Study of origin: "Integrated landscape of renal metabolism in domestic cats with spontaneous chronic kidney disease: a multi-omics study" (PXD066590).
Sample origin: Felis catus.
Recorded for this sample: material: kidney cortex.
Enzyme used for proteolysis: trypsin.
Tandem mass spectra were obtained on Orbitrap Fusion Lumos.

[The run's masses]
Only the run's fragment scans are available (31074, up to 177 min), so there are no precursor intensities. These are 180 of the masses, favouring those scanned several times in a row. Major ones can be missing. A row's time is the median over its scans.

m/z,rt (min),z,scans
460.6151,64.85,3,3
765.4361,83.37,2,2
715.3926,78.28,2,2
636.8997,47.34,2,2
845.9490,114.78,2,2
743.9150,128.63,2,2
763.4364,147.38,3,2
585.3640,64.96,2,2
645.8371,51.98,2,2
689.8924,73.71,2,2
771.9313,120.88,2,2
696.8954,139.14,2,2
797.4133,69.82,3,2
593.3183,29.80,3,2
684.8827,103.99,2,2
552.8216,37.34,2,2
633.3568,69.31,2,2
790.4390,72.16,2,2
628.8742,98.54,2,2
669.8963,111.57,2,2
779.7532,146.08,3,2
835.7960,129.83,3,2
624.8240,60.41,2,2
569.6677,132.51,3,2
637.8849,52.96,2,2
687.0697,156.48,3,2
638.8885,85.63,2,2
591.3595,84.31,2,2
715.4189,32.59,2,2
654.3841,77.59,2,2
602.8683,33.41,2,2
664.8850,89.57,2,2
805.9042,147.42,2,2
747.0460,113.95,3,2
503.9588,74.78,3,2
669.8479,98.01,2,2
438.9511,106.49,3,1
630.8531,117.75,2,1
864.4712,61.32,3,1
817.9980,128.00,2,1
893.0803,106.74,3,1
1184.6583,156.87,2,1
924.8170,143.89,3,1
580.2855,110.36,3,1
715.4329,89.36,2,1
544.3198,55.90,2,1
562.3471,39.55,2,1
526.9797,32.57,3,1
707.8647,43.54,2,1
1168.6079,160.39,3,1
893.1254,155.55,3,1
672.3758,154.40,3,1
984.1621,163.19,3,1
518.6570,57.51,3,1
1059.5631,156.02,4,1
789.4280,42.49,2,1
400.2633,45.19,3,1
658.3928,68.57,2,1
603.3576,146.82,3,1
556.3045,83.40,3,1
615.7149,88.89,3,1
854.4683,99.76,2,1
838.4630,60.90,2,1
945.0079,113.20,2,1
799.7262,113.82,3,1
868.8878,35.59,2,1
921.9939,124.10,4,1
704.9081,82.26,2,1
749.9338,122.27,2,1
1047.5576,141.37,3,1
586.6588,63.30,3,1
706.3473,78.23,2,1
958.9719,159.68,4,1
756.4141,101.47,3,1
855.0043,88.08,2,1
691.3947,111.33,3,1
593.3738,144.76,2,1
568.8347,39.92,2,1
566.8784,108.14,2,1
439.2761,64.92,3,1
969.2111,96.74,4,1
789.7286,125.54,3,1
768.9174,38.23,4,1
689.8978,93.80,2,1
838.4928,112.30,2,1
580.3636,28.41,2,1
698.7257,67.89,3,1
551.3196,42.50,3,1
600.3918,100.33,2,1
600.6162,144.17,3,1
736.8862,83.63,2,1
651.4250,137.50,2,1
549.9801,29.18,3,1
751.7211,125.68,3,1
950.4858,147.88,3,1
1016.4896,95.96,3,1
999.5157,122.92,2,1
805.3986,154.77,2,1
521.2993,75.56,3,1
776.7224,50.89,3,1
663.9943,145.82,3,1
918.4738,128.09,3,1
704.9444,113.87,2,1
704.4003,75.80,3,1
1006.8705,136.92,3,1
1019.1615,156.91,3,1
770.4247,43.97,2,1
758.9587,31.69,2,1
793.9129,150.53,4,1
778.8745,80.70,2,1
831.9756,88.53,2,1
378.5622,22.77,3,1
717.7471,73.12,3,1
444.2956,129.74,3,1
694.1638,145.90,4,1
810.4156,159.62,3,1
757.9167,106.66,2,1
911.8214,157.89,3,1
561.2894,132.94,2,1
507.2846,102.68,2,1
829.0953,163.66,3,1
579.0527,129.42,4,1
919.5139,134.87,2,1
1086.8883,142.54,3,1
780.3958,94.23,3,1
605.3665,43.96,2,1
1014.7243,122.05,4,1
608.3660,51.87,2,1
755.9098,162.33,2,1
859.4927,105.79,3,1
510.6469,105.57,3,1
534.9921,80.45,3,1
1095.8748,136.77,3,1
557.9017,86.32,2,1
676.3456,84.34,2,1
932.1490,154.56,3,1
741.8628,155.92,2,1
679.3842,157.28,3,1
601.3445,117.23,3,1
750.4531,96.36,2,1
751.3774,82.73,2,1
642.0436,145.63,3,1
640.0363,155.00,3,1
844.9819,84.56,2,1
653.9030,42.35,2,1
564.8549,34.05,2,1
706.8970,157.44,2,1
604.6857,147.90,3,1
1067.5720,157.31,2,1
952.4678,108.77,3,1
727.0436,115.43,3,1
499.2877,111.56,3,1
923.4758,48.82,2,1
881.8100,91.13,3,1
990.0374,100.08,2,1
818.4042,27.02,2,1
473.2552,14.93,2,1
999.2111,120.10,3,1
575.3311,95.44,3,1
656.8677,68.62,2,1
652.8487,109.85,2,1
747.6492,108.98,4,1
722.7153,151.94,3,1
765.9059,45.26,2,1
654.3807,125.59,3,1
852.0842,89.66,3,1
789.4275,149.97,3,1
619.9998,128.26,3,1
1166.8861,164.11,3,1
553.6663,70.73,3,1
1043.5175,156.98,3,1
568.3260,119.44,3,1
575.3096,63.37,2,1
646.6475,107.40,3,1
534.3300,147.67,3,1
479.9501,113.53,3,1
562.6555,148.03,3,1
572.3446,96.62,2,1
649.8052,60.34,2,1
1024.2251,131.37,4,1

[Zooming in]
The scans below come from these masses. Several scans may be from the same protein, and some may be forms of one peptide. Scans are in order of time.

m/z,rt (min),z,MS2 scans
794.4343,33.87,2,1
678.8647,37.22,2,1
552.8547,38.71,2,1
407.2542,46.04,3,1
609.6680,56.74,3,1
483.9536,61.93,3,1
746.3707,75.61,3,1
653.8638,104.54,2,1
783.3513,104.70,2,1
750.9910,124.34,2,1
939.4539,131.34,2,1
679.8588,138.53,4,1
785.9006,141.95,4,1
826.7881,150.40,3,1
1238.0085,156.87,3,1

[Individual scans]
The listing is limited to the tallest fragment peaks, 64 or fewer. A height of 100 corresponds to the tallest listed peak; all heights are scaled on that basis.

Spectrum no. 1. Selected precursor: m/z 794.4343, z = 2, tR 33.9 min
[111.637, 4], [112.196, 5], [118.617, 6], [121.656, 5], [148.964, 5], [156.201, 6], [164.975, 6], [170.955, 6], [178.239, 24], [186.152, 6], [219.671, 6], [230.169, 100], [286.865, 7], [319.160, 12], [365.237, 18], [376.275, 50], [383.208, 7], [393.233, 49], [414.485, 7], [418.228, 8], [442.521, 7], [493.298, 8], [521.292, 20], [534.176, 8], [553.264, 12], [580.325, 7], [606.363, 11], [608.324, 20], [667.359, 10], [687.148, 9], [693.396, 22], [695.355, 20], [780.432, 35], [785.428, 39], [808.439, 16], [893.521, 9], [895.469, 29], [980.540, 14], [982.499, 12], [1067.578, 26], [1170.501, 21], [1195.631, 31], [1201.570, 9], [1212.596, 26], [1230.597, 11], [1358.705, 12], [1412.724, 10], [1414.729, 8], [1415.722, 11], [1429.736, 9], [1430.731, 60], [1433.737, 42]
Labelled peaks: 376.28 -> y_1 | 606.36 -> y_3 | 693.40 -> y_4 | 780.43 -> y_5 | 893.52 -> y_6 | 980.54 -> y_7 | 1067.58 -> y_8 | 1195.63 -> y_9 | 393.23 -> b_1 | 521.29 -> b_2 | 608.32 -> b_3 | 695.36 -> b_4 | 808.44 -> b_5 | 895.47 -> b_6 | 982.50 -> b_7 | 1212.60 -> b_9 | 365.24 -> a_1 | 493.30 -> a_2 | 580.33 -> a_3 | 667.36 -> a_4 | 785.43 -> p-H2O(2+) | 230.17 -> cleaved tag
Candidate: (+229.16)-YQSSLSSTEK(+229.16)
Chance of being right: 99%
Source protein: Aminopeptidase (ERAP1, A0ABI7WVQ6)

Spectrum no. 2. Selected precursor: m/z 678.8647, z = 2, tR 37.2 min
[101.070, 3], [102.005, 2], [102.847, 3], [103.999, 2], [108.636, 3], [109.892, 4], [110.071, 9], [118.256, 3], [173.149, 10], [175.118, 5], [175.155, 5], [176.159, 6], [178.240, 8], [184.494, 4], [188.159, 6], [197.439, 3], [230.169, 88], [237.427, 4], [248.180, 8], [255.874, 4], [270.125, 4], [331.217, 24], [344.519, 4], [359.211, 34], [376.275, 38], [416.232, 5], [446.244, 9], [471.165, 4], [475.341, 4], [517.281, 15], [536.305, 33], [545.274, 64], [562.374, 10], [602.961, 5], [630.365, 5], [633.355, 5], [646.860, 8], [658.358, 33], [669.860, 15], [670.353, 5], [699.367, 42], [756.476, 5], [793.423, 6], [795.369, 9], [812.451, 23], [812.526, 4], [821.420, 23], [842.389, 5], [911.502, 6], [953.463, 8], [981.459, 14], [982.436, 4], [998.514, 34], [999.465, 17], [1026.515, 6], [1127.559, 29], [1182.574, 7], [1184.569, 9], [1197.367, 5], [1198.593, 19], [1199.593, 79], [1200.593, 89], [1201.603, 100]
Labelled peaks: 376.28 -> y_1 | 536.31 -> y_2 | 699.37 -> y_3 | 812.45 -> y_4 | 998.51 -> y_6 | 359.21 -> b_1 | 416.23 -> b_2 | 545.27 -> b_3 | 658.36 -> b_4 | 821.42 -> b_5 | 981.46 -> b_6 | 331.22 -> a_1 | 517.28 -> a_3 | 630.37 -> a_4 | 793.42 -> a_5 | 669.86 -> p-H2O(2+) | 670.35 -> p-NH3(2+) | 230.17 -> cleaved tag
Candidate: (+229.16)-EGEIYC(+57.02)K(+229.16)
Chance of being right: 99%
Source protein: Cysteine and glycine-rich protein 2 (CSRP2, A0ABI7WVF4)

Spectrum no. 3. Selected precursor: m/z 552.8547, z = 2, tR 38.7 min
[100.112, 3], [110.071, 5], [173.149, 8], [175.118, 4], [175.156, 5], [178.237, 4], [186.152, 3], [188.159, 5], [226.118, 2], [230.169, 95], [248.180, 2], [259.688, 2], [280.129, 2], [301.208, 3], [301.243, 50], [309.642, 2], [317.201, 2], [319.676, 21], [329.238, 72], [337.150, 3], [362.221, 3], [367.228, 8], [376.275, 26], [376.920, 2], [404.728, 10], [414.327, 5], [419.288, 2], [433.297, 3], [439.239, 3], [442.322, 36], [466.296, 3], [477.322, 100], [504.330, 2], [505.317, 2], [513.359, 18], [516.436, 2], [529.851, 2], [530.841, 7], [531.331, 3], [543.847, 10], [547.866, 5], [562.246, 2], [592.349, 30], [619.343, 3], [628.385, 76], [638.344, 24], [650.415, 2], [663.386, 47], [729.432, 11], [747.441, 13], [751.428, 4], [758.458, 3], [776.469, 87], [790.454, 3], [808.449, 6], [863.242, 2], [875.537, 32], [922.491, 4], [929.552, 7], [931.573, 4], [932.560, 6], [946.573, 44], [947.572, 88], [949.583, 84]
Labelled peaks: none
Candidate: no confident match

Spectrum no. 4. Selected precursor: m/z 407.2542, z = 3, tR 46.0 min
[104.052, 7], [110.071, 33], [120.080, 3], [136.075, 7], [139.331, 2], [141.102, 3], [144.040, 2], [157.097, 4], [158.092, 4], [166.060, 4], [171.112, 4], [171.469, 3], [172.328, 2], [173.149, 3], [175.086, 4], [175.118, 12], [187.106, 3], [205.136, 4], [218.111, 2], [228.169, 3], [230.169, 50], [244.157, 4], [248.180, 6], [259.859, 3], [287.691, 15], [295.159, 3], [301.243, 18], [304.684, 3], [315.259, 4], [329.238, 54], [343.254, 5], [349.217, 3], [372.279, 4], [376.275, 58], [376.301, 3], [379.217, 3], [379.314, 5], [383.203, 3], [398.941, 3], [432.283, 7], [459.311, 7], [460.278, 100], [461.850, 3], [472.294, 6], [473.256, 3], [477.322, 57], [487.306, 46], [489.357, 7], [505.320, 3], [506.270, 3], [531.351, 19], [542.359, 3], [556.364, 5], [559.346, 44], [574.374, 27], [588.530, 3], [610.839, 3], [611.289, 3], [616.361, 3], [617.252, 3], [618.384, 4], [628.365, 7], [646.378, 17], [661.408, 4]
Labelled peaks: 376.28 -> y_1 | 477.32 -> y_2 | 574.37 -> y_3 | 287.69 -> y_3(2+) | 661.41 -> y_4 | 329.24 -> b_1 | 460.28 -> b_2 | 559.35 -> b_3 | 646.38 -> b_4 | 459.31 -> y_2-H2O | 556.36 -> y_3-H2O | 628.37 -> b_4-H2O | 301.24 -> a_1 | 432.28 -> a_2 | 531.35 -> a_3 | 618.38 -> a_4 | 187.11 -> internal VS | 104.05 -> imm M | 230.17 -> cleaved tag
Candidate: (+229.16)-VMVSPTK(+229.16)
Chance of being right: 99%
Source protein: Nucleolin (NCL, A0ABI7ZIZ4)

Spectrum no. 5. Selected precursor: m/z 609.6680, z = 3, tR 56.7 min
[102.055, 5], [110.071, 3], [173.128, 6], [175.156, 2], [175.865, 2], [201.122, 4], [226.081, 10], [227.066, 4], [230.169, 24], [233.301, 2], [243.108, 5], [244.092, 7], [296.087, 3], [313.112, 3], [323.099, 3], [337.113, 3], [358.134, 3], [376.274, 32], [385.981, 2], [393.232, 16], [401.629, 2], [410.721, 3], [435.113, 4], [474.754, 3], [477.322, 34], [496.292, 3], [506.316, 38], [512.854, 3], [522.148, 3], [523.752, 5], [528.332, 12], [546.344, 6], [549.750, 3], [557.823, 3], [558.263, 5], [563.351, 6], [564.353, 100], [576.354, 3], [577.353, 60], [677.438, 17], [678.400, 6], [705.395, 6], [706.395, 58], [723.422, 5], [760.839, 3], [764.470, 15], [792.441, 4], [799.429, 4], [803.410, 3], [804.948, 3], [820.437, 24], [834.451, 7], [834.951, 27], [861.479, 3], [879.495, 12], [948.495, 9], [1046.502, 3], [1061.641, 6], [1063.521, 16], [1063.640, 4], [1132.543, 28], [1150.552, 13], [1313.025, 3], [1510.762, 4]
Labelled peaks: 376.27 -> y_1 | 477.32 -> y_2 | 564.35 -> y_3 | 677.44 -> y_4 | 764.47 -> y_5 | 879.50 -> y_6 | 948.50 -> b_6 | 1063.52 -> b_7 | 1150.55 -> b_8 | 546.34 -> y_3-H2O | 861.48 -> y_6-H2O | 1132.54 -> b_8-H2O | 173.13 -> internal SI-CO | 201.12 -> internal SI | 244.09 -> internal QN(+0.98) | 230.17 -> cleaved tag
Candidate: (+229.16)-LGIM(+15.99)C(+57.02)QN(+0.98)SISTK(+229.16)
Chance of being right: 85%
Other candidates: (+229.16)-LGIM(+15.99)C(+57.02)QNSISTK(+229.16) as its M+1 isotope (5%)
Source protein: Interleukin 1 receptor accessory protein (IL1RAP, A0ABI7YTU3)

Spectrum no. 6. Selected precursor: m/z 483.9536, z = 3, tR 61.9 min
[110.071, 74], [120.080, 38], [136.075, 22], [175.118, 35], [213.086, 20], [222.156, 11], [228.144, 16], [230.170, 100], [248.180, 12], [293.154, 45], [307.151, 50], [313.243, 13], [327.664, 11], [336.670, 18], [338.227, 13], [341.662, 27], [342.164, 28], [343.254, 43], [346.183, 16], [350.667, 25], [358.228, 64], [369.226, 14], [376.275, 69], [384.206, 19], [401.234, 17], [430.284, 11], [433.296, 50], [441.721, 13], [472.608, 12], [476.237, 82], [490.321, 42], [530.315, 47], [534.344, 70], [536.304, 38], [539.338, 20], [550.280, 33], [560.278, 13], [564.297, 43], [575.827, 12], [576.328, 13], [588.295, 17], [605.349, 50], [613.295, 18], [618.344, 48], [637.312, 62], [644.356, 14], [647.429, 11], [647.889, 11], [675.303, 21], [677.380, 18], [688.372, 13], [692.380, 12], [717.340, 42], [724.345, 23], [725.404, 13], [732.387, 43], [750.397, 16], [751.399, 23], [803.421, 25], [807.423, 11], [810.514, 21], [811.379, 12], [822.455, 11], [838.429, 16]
Labelled peaks: 376.28 -> y_1 | 433.30 -> y_2 | 534.34 -> y_3 | 647.43 -> y_4 | 358.23 -> b_2 | 618.34 -> b_4 | 732.39 -> b_5 | 803.42 -> b_6 | 136.08 -> imm Y | 230.17 -> cleaved tag
Candidate: (+229.16)-GAPYNALTGK(+229.16)
Chance of being right: 99%
Source protein: Cytochrome b5 heme-binding domain-containing protein (NENF, A0ABI7W6X1)
Likely co-fragmented peptide: (+229.16)-MDHSISPFMR (3+, m/z 483.91): 175.12 -> y_1 | 476.24 -> b_2 | 550.28 -> y_4 | 613.30 -> b_3 | 637.31 -> y_5 | 750.40 -> y_6

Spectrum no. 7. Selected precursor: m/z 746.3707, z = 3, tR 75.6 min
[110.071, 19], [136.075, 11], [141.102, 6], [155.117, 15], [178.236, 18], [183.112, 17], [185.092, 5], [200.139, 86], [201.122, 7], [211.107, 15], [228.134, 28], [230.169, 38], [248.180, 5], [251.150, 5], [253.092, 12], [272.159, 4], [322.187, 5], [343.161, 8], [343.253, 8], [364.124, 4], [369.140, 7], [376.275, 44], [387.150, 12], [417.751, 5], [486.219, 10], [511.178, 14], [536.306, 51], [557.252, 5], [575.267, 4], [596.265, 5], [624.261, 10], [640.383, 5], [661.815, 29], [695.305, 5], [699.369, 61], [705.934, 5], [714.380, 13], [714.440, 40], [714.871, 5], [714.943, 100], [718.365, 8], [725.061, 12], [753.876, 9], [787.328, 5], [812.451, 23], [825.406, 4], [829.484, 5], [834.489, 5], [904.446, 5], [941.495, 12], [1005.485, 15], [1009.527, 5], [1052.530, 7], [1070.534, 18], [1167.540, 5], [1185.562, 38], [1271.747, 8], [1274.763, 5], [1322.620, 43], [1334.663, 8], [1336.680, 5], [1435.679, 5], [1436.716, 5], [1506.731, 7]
Labelled peaks: 376.28 -> y_1 | 536.31 -> y_2 | 699.37 -> y_3 | 812.45 -> y_4 | 941.50 -> y_5 | 1070.53 -> y_6 | 1185.56 -> y_7 | 1322.62 -> y_8 | 661.82 -> y_8(2+) | 1506.73 -> y_10 | 753.88 -> y_10(2+) | 1005.49 -> y_15(2+) | 228.13 -> b_2 | 343.16 -> b_3 | 1052.53 -> b_10 | 211.11 -> b_2-NH3 | 200.14 -> a_2 | 183.11 -> internal TV-H2O | 201.12 -> internal TV | 251.15 -> internal IH | 253.09 -> internal HD | 272.16 -> internal TVA | 322.19 -> internal AIH | 511.18 -> internal HDEE | 110.07 -> imm H | 136.08 -> imm Y | 230.17 -> cleaved tag
Candidate: NLDSTTVAIHDEEIYC(+57.02)K(+229.16)
Chance of being right: 99%
Source protein: Cysteine and glycine-rich protein 2 (CSRP2, A0ABI7WVF4)

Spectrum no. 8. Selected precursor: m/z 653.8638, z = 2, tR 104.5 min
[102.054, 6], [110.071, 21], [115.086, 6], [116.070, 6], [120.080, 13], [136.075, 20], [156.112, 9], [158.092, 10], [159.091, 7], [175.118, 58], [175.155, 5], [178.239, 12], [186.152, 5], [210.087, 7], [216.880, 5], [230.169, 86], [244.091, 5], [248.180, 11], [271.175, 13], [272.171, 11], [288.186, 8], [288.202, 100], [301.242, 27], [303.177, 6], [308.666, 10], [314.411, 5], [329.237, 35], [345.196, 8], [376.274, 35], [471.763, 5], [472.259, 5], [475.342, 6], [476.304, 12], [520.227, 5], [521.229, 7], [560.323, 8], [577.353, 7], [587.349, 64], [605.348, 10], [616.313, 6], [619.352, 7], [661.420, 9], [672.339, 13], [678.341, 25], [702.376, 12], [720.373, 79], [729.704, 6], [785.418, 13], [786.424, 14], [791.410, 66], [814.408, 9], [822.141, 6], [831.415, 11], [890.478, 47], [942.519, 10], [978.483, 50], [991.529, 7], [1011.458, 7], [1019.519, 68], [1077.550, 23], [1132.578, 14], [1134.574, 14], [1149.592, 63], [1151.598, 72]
Labelled peaks: 175.12 -> y_1 | 288.20 -> y_2 | 587.35 -> y_5 | 702.38 -> y_6 | 831.42 -> y_7 | 978.48 -> y_8 | 329.24 -> b_1 | 476.30 -> b_2 | 605.35 -> b_3 | 720.37 -> b_4 | 791.41 -> b_5 | 890.48 -> b_6 | 1019.52 -> b_7 | 158.09 -> y_1-NH3 | 271.18 -> y_2-NH3 | 301.24 -> a_1 | 577.35 -> a_3 | 991.53 -> a_7 | 102.05 -> imm E | 120.08 -> imm F | 230.17 -> cleaved tag
Candidate: (+229.16)-VFEDAVEIR
Chance of being right: 99%
Source protein: Nucleolin (NCL, A0ABI7ZIZ4)

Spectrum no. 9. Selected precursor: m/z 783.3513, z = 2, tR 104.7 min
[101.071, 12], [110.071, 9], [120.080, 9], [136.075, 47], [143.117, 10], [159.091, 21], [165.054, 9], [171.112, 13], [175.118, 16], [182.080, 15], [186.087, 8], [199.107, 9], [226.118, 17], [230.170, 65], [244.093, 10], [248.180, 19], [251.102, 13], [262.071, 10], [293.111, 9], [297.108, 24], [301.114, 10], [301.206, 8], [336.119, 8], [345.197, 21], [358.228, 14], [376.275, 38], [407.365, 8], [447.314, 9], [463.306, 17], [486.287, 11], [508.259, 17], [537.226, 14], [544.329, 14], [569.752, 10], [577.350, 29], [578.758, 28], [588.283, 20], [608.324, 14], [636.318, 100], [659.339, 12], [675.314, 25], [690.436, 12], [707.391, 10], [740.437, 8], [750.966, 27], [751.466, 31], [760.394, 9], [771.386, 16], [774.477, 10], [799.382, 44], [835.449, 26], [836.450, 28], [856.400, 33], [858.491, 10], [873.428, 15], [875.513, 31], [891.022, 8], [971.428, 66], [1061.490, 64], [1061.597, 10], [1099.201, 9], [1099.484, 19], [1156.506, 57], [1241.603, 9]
Labelled peaks: 182.08 -> y_1 | 297.11 -> y_2 | 345.20 -> b_1 | 508.26 -> b_2 | 636.32 -> b_3 | 799.38 -> b_4 | 856.40 -> b_5 | 971.43 -> b_6 | 1099.48 -> b_7 | 1156.51 -> b_8 | 608.32 -> a_3 | 771.39 -> a_4 | 301.11 -> internal GDQ | 336.12 -> internal YGD | 101.07 -> imm Q | 136.08 -> imm Y | 230.17 -> cleaved tag
Candidate: (+229.16)-DYQYGDQGIDY
Chance of being right: 99%
Source protein: Calponin (CNN3, A0ABI7Y7Y3)
Likely co-fragmented peptide: (+229.16)-GGEDSISADPQWGQLNSK(+229.16) (3+, m/z 783.07): 376.28 -> y_1 | 463.31 -> y_2 | 577.35 -> y_3 | 588.28 -> b_4 | 675.31 -> b_5 | 690.44 -> y_4 | 875.51 -> y_6 | 1061.49 -> b_9 | 1061.60 -> y_7

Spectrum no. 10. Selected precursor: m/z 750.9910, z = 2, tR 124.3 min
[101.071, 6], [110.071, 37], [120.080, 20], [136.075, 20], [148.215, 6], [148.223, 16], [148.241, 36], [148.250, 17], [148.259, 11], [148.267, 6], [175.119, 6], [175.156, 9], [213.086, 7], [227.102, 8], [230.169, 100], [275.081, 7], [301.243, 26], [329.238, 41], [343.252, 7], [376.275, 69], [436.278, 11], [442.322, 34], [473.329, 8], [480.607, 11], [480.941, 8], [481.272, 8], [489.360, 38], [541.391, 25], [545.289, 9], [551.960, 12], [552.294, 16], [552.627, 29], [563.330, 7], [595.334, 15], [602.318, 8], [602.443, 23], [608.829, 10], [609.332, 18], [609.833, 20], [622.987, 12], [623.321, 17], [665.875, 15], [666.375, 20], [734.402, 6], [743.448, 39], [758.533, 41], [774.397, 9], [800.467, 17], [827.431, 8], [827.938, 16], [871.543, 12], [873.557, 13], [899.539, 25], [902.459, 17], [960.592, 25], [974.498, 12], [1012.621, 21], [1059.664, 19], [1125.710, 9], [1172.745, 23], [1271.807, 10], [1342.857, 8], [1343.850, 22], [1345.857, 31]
Labelled peaks: 376.28 -> y_1 | 489.36 -> y_2 | 602.44 -> y_3 | 758.53 -> y_5 | 873.56 -> y_6 | 960.59 -> y_7 | 1059.66 -> y_8 | 1172.75 -> y_9 | 329.24 -> b_1 | 442.32 -> b_2 | 541.39 -> b_3 | 743.45 -> b_5 | 800.47 -> b_6 | 899.54 -> b_7 | 1012.62 -> b_8 | 1125.71 -> b_9 | 301.24 -> a_1 | 871.54 -> a_7 | 230.17 -> cleaved tag
Candidate: (+229.16)-VLVSDGVILK(+229.16)
Chance of being right: 99%
Source protein: Low affinity immunoglobulin gamma Fc region receptor III-A (FCGR3A, Q9N2I5)

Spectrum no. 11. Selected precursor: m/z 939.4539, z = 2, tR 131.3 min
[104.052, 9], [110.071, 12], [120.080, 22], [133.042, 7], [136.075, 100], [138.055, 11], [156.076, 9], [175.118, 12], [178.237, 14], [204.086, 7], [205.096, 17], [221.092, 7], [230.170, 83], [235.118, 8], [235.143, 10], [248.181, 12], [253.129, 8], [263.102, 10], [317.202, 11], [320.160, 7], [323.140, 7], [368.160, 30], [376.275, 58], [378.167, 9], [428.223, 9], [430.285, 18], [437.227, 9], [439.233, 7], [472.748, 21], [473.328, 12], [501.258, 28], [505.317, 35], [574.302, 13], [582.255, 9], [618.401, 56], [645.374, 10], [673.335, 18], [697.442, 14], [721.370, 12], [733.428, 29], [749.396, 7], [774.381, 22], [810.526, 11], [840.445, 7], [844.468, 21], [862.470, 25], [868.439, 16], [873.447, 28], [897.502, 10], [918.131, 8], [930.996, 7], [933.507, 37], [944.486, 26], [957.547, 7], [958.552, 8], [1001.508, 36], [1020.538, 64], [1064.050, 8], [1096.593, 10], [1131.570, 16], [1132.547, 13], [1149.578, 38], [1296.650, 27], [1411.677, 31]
Labelled peaks: 376.28 -> y_1 | 505.32 -> y_2 | 618.40 -> y_3 | 733.43 -> y_4 | 862.47 -> y_5 | 933.51 -> y_6 | 1020.54 -> y_7 | 1149.58 -> y_8 | 1296.65 -> y_9 | 1411.68 -> y_10 | 205.10 -> b_2 | 368.16 -> b_3 | 582.26 -> b_5 | 844.47 -> y_5-H2O | 1131.57 -> y_8-H2O | 1132.55 -> y_8-NH3 | 221.09 -> internal GY | 263.10 -> internal DF | 320.16 -> internal GYV | 378.17 -> internal YVD | 120.08 -> imm F | 136.08 -> imm Y | 230.17 -> cleaved tag
Candidate: FGYVDFESAEDLEK(+229.16)
Chance of being right: 99%
Source protein: Nucleolin (NCL, A0ABI7ZIZ4)

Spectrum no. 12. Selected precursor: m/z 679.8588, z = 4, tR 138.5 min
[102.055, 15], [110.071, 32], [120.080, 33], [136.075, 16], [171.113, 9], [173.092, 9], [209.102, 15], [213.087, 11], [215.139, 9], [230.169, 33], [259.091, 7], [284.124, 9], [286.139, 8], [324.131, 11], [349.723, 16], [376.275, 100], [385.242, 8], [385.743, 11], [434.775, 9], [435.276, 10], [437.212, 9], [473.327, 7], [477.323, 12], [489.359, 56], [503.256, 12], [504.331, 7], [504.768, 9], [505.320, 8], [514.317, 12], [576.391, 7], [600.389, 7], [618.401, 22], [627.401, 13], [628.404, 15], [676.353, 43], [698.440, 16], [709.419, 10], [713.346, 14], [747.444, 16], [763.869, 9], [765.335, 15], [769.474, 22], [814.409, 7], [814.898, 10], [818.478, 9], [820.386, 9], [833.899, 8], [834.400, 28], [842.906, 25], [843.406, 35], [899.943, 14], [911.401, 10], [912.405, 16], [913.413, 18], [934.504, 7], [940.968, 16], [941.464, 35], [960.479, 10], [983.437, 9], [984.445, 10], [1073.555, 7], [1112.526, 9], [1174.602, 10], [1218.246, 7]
Labelled peaks: 376.28 -> y_1 | 489.36 -> y_2 | 618.40 -> y_3 | 747.44 -> y_4 | 818.48 -> y_5 | 676.35 -> b_4 | 713.35 -> b_11(2+) | 763.87 -> b_12(2+) | 842.91 -> b_14(2+) | 600.39 -> y_3-H2O | 941.46 -> b_7-H2O | 833.90 -> b_14-H2O(2+) | 940.97 -> b_16-H2O(2+) | 284.12 -> internal DPA | 102.06 -> imm E | 110.07 -> imm H | 230.17 -> cleaved tag | 843.41 -> b_14(2+) iso1
Candidate: (+229.16)-MSLDPADLTHDTTGLTAEELK(+229.16)
Chance of being right: 99%
Source protein: a variant or close relative of Cytochrome b5 heme-binding domain-containing protein (NENF, A0ABI7W6X1)

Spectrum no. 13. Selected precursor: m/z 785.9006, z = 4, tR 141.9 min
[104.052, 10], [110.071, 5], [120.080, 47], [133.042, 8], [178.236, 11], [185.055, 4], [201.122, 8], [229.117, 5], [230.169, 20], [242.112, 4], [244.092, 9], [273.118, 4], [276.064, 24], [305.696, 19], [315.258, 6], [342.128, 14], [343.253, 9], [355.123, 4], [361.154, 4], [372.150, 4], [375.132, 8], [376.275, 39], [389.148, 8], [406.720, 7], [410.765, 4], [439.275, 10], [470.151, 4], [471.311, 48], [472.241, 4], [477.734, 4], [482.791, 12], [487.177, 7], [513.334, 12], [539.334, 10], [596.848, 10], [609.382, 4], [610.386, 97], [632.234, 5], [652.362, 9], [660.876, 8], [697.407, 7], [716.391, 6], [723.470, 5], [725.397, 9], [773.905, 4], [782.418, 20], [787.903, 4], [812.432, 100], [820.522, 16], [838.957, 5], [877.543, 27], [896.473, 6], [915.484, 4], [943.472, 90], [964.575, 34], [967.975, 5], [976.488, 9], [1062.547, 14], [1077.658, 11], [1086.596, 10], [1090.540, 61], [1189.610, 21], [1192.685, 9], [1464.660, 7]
Labelled peaks: 376.28 -> y_1 | 513.33 -> y_2 | 610.39 -> y_3 | 305.70 -> y_3(2+) | 723.47 -> y_4 | 820.52 -> y_5 | 410.77 -> y_5(2+) | 877.54 -> y_6 | 439.28 -> y_6(2+) | 964.58 -> y_7 | 482.79 -> y_7(2+) | 1077.66 -> y_8 | 539.33 -> y_8(2+) | 1192.69 -> y_9 | 596.85 -> y_9(2+) | 660.88 -> y_10(2+) | 725.40 -> y_11(2+) | 782.42 -> y_12(2+) | 838.96 -> y_13(2+) | 896.47 -> y_14(2+) | 976.49 -> y_15(2+) | 343.25 -> b_1 | 471.31 -> b_2 | 697.41 -> b_4 | 812.43 -> b_5 | 943.47 -> b_6 | 1090.54 -> b_7 | 1189.61 -> b_8 | 1464.66 -> b_10 | 652.36 -> y_10-NH3(2+) | 716.39 -> y_11-H2O(2+) | 773.91 -> y_12-NH3(2+) | 967.98 -> y_15-NH3(2+) | 315.26 -> a_1 | 915.48 -> a_6 | 1062.55 -> a_7 | 201.12 -> internal IS | 229.12 -> internal DI | 242.11 -> internal SGP | 244.09 -> internal NE | 276.06 -> internal C(+57.02)D | 342.13 -> internal PED | 372.15 -> internal NEQ | 375.13 -> internal VC(+57.02)D | 389.15 -> internal C(+57.02)DI | 487.18 -> internal NEQD | 104.05 -> imm M | 110.07 -> imm H | 120.08 -> imm F | 133.04 -> imm C(cam) | 230.17 -> cleaved tag
Candidate: (+229.16)-IQPEDMFVC(+57.02)DINEQDISGPLPHK(+229.16)
Chance of being right: 99%
Source protein: Methylthioribulose-1-phosphate dehydratase (APIP, A0ABI7YLJ1)

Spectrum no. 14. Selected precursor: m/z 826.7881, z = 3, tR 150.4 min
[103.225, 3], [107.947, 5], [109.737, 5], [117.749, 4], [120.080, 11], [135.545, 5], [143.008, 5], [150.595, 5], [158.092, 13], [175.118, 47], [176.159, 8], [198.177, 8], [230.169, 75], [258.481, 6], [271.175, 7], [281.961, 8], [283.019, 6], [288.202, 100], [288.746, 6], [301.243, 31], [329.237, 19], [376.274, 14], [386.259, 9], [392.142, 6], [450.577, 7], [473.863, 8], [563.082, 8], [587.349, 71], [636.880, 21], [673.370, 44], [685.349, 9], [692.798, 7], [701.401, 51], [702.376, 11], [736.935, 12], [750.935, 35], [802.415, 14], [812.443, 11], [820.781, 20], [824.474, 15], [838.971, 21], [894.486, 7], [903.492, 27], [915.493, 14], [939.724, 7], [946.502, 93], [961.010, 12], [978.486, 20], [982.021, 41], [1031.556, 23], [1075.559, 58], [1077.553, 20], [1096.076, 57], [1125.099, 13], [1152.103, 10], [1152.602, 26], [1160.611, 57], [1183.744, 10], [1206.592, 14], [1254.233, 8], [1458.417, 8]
Compared with scan 8, this peptide measures about 1171.63 Da heavier. Recurring here: scan 8's b_1, y_1, y_2, y_5, y_6 and y_8.
Labelled peaks: 175.12 -> y_1 | 288.20 -> y_2 | 587.35 -> y_5 | 702.38 -> y_6 | 978.49 -> y_8 | 1077.55 -> y_9 | 1206.59 -> y_10 | 838.97 -> y_12(2+) | 903.49 -> y_13(2+) | 961.01 -> y_14(2+) | 1075.56 -> y_16(2+) | 329.24 -> b_1 | 673.37 -> b_4 | 802.42 -> b_5 | 915.49 -> b_6 | 636.88 -> b_7(2+) | 701.40 -> b_8(2+) | 750.94 -> b_9(2+) | 824.47 -> b_10(2+) | 946.50 -> b_12(2+) | 982.02 -> b_13(2+) | 1031.56 -> b_14(2+) | 1096.08 -> b_15(2+) | 158.09 -> y_1-NH3 | 271.18 -> y_2-NH3 | 685.35 -> y_6-NH3 | 894.49 -> y_13-H2O(2+) | 301.24 -> a_1 | 820.78 -> p-H2O(3+) | 392.14 -> internal FED | 120.08 -> imm F | 230.17 -> cleaved tag
Candidate: (+229.16)-VTQDELK(+229.16)EVFEDAVEIR
Chance of being right: 99%
Source protein: Nucleolin (NCL, A0ABI7ZIZ4)

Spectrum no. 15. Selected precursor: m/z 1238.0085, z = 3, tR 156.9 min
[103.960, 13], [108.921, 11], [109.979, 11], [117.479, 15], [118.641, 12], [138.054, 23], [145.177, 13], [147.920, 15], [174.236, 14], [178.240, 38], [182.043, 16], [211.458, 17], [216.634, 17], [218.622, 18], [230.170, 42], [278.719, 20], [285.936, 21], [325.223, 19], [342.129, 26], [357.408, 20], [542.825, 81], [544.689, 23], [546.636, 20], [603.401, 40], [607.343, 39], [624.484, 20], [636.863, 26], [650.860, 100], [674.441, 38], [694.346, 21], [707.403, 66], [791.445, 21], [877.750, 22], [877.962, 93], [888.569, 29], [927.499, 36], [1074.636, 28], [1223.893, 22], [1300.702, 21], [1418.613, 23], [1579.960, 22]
Labelled peaks: 603.40 -> y_3 | 674.44 -> y_4 | 888.57 -> y_6 | 1074.64 -> y_8 | 542.83 -> b_6(2+) | 607.34 -> b_7(2+) | 1300.70 -> b_8 | 650.86 -> b_8(2+) | 707.40 -> b_9(2+) | 877.96 -> b_12(2+) | 927.50 -> b_13(2+) | 342.13 -> internal PED | 230.17 -> cleaved tag
Candidate: (+229.16)-K(+229.16)EPVGDESIPEDVLNLDDLTADTLANLK(+229.16)
Chance of being right: 90%
Source protein: serine--tRNA ligase (SARS1, A0ABI7ZLF4)

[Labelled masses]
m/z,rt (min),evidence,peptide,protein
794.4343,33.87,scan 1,(+229.16)-YQSSLSSTEK(+229.16),ERAP1
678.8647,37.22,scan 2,(+229.16)-EGEIYC(+57.02)K(+229.16),CSRP2
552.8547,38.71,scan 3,unknown,-
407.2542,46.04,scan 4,(+229.16)-VMVSPTK(+229.16),NCL
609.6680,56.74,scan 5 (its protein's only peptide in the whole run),(+229.16)-LGIM(+15.99)C(+57.02)QN(+0.98)SISTK(+229.16),IL1RAP (rests on one peptide)
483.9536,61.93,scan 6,(+229.16)-GAPYNALTGK(+229.16),NENF
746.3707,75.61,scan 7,NLDSTTVAIHDEEIYC(+57.02)K(+229.16),CSRP2
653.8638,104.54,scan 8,(+229.16)-VFEDAVEIR,NCL
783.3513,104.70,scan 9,(+229.16)-DYQYGDQGIDY,CNN3
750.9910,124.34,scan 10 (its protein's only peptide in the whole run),(+229.16)-VLVSDGVILK(+229.16),FCGR3A (rests on one peptide)
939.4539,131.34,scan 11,FGYVDFESAEDLEK(+229.16),NCL
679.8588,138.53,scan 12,(+229.16)-MSLDPADLTHDTTGLTAEELK(+229.16),a variant or close relative of NENF
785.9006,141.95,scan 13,(+229.16)-IQPEDMFVC(+57.02)DINEQDISGPLPHK(+229.16),APIP
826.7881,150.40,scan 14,(+229.16)-VTQDELK(+229.16)EVFEDAVEIR,NCL
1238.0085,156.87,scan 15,(+229.16)-K(+229.16)EPVGDESIPEDVLNLDDLTADTLANLK(+229.16),SARS1

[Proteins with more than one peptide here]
- Scans 2 and 7: 2 peptides of Cysteine and glycine-rich protein 2 (CSRP2, A0ABI7WVF4). These scans cover residues 55-71 and 174-180 of its 205 residues.
- Scans 4, 8, 11 and 14: 4 peptides of Nucleolin (NCL, A0ABI7ZIZ4). These scans cover residues 103-109, 393-406 and 448-464 of its 754 residues.
- Scans 6 and 12: 2 peptides of Cytochrome b5 heme-binding domain-containing protein (NENF, A0ABI7W6X1) or of its close relatives.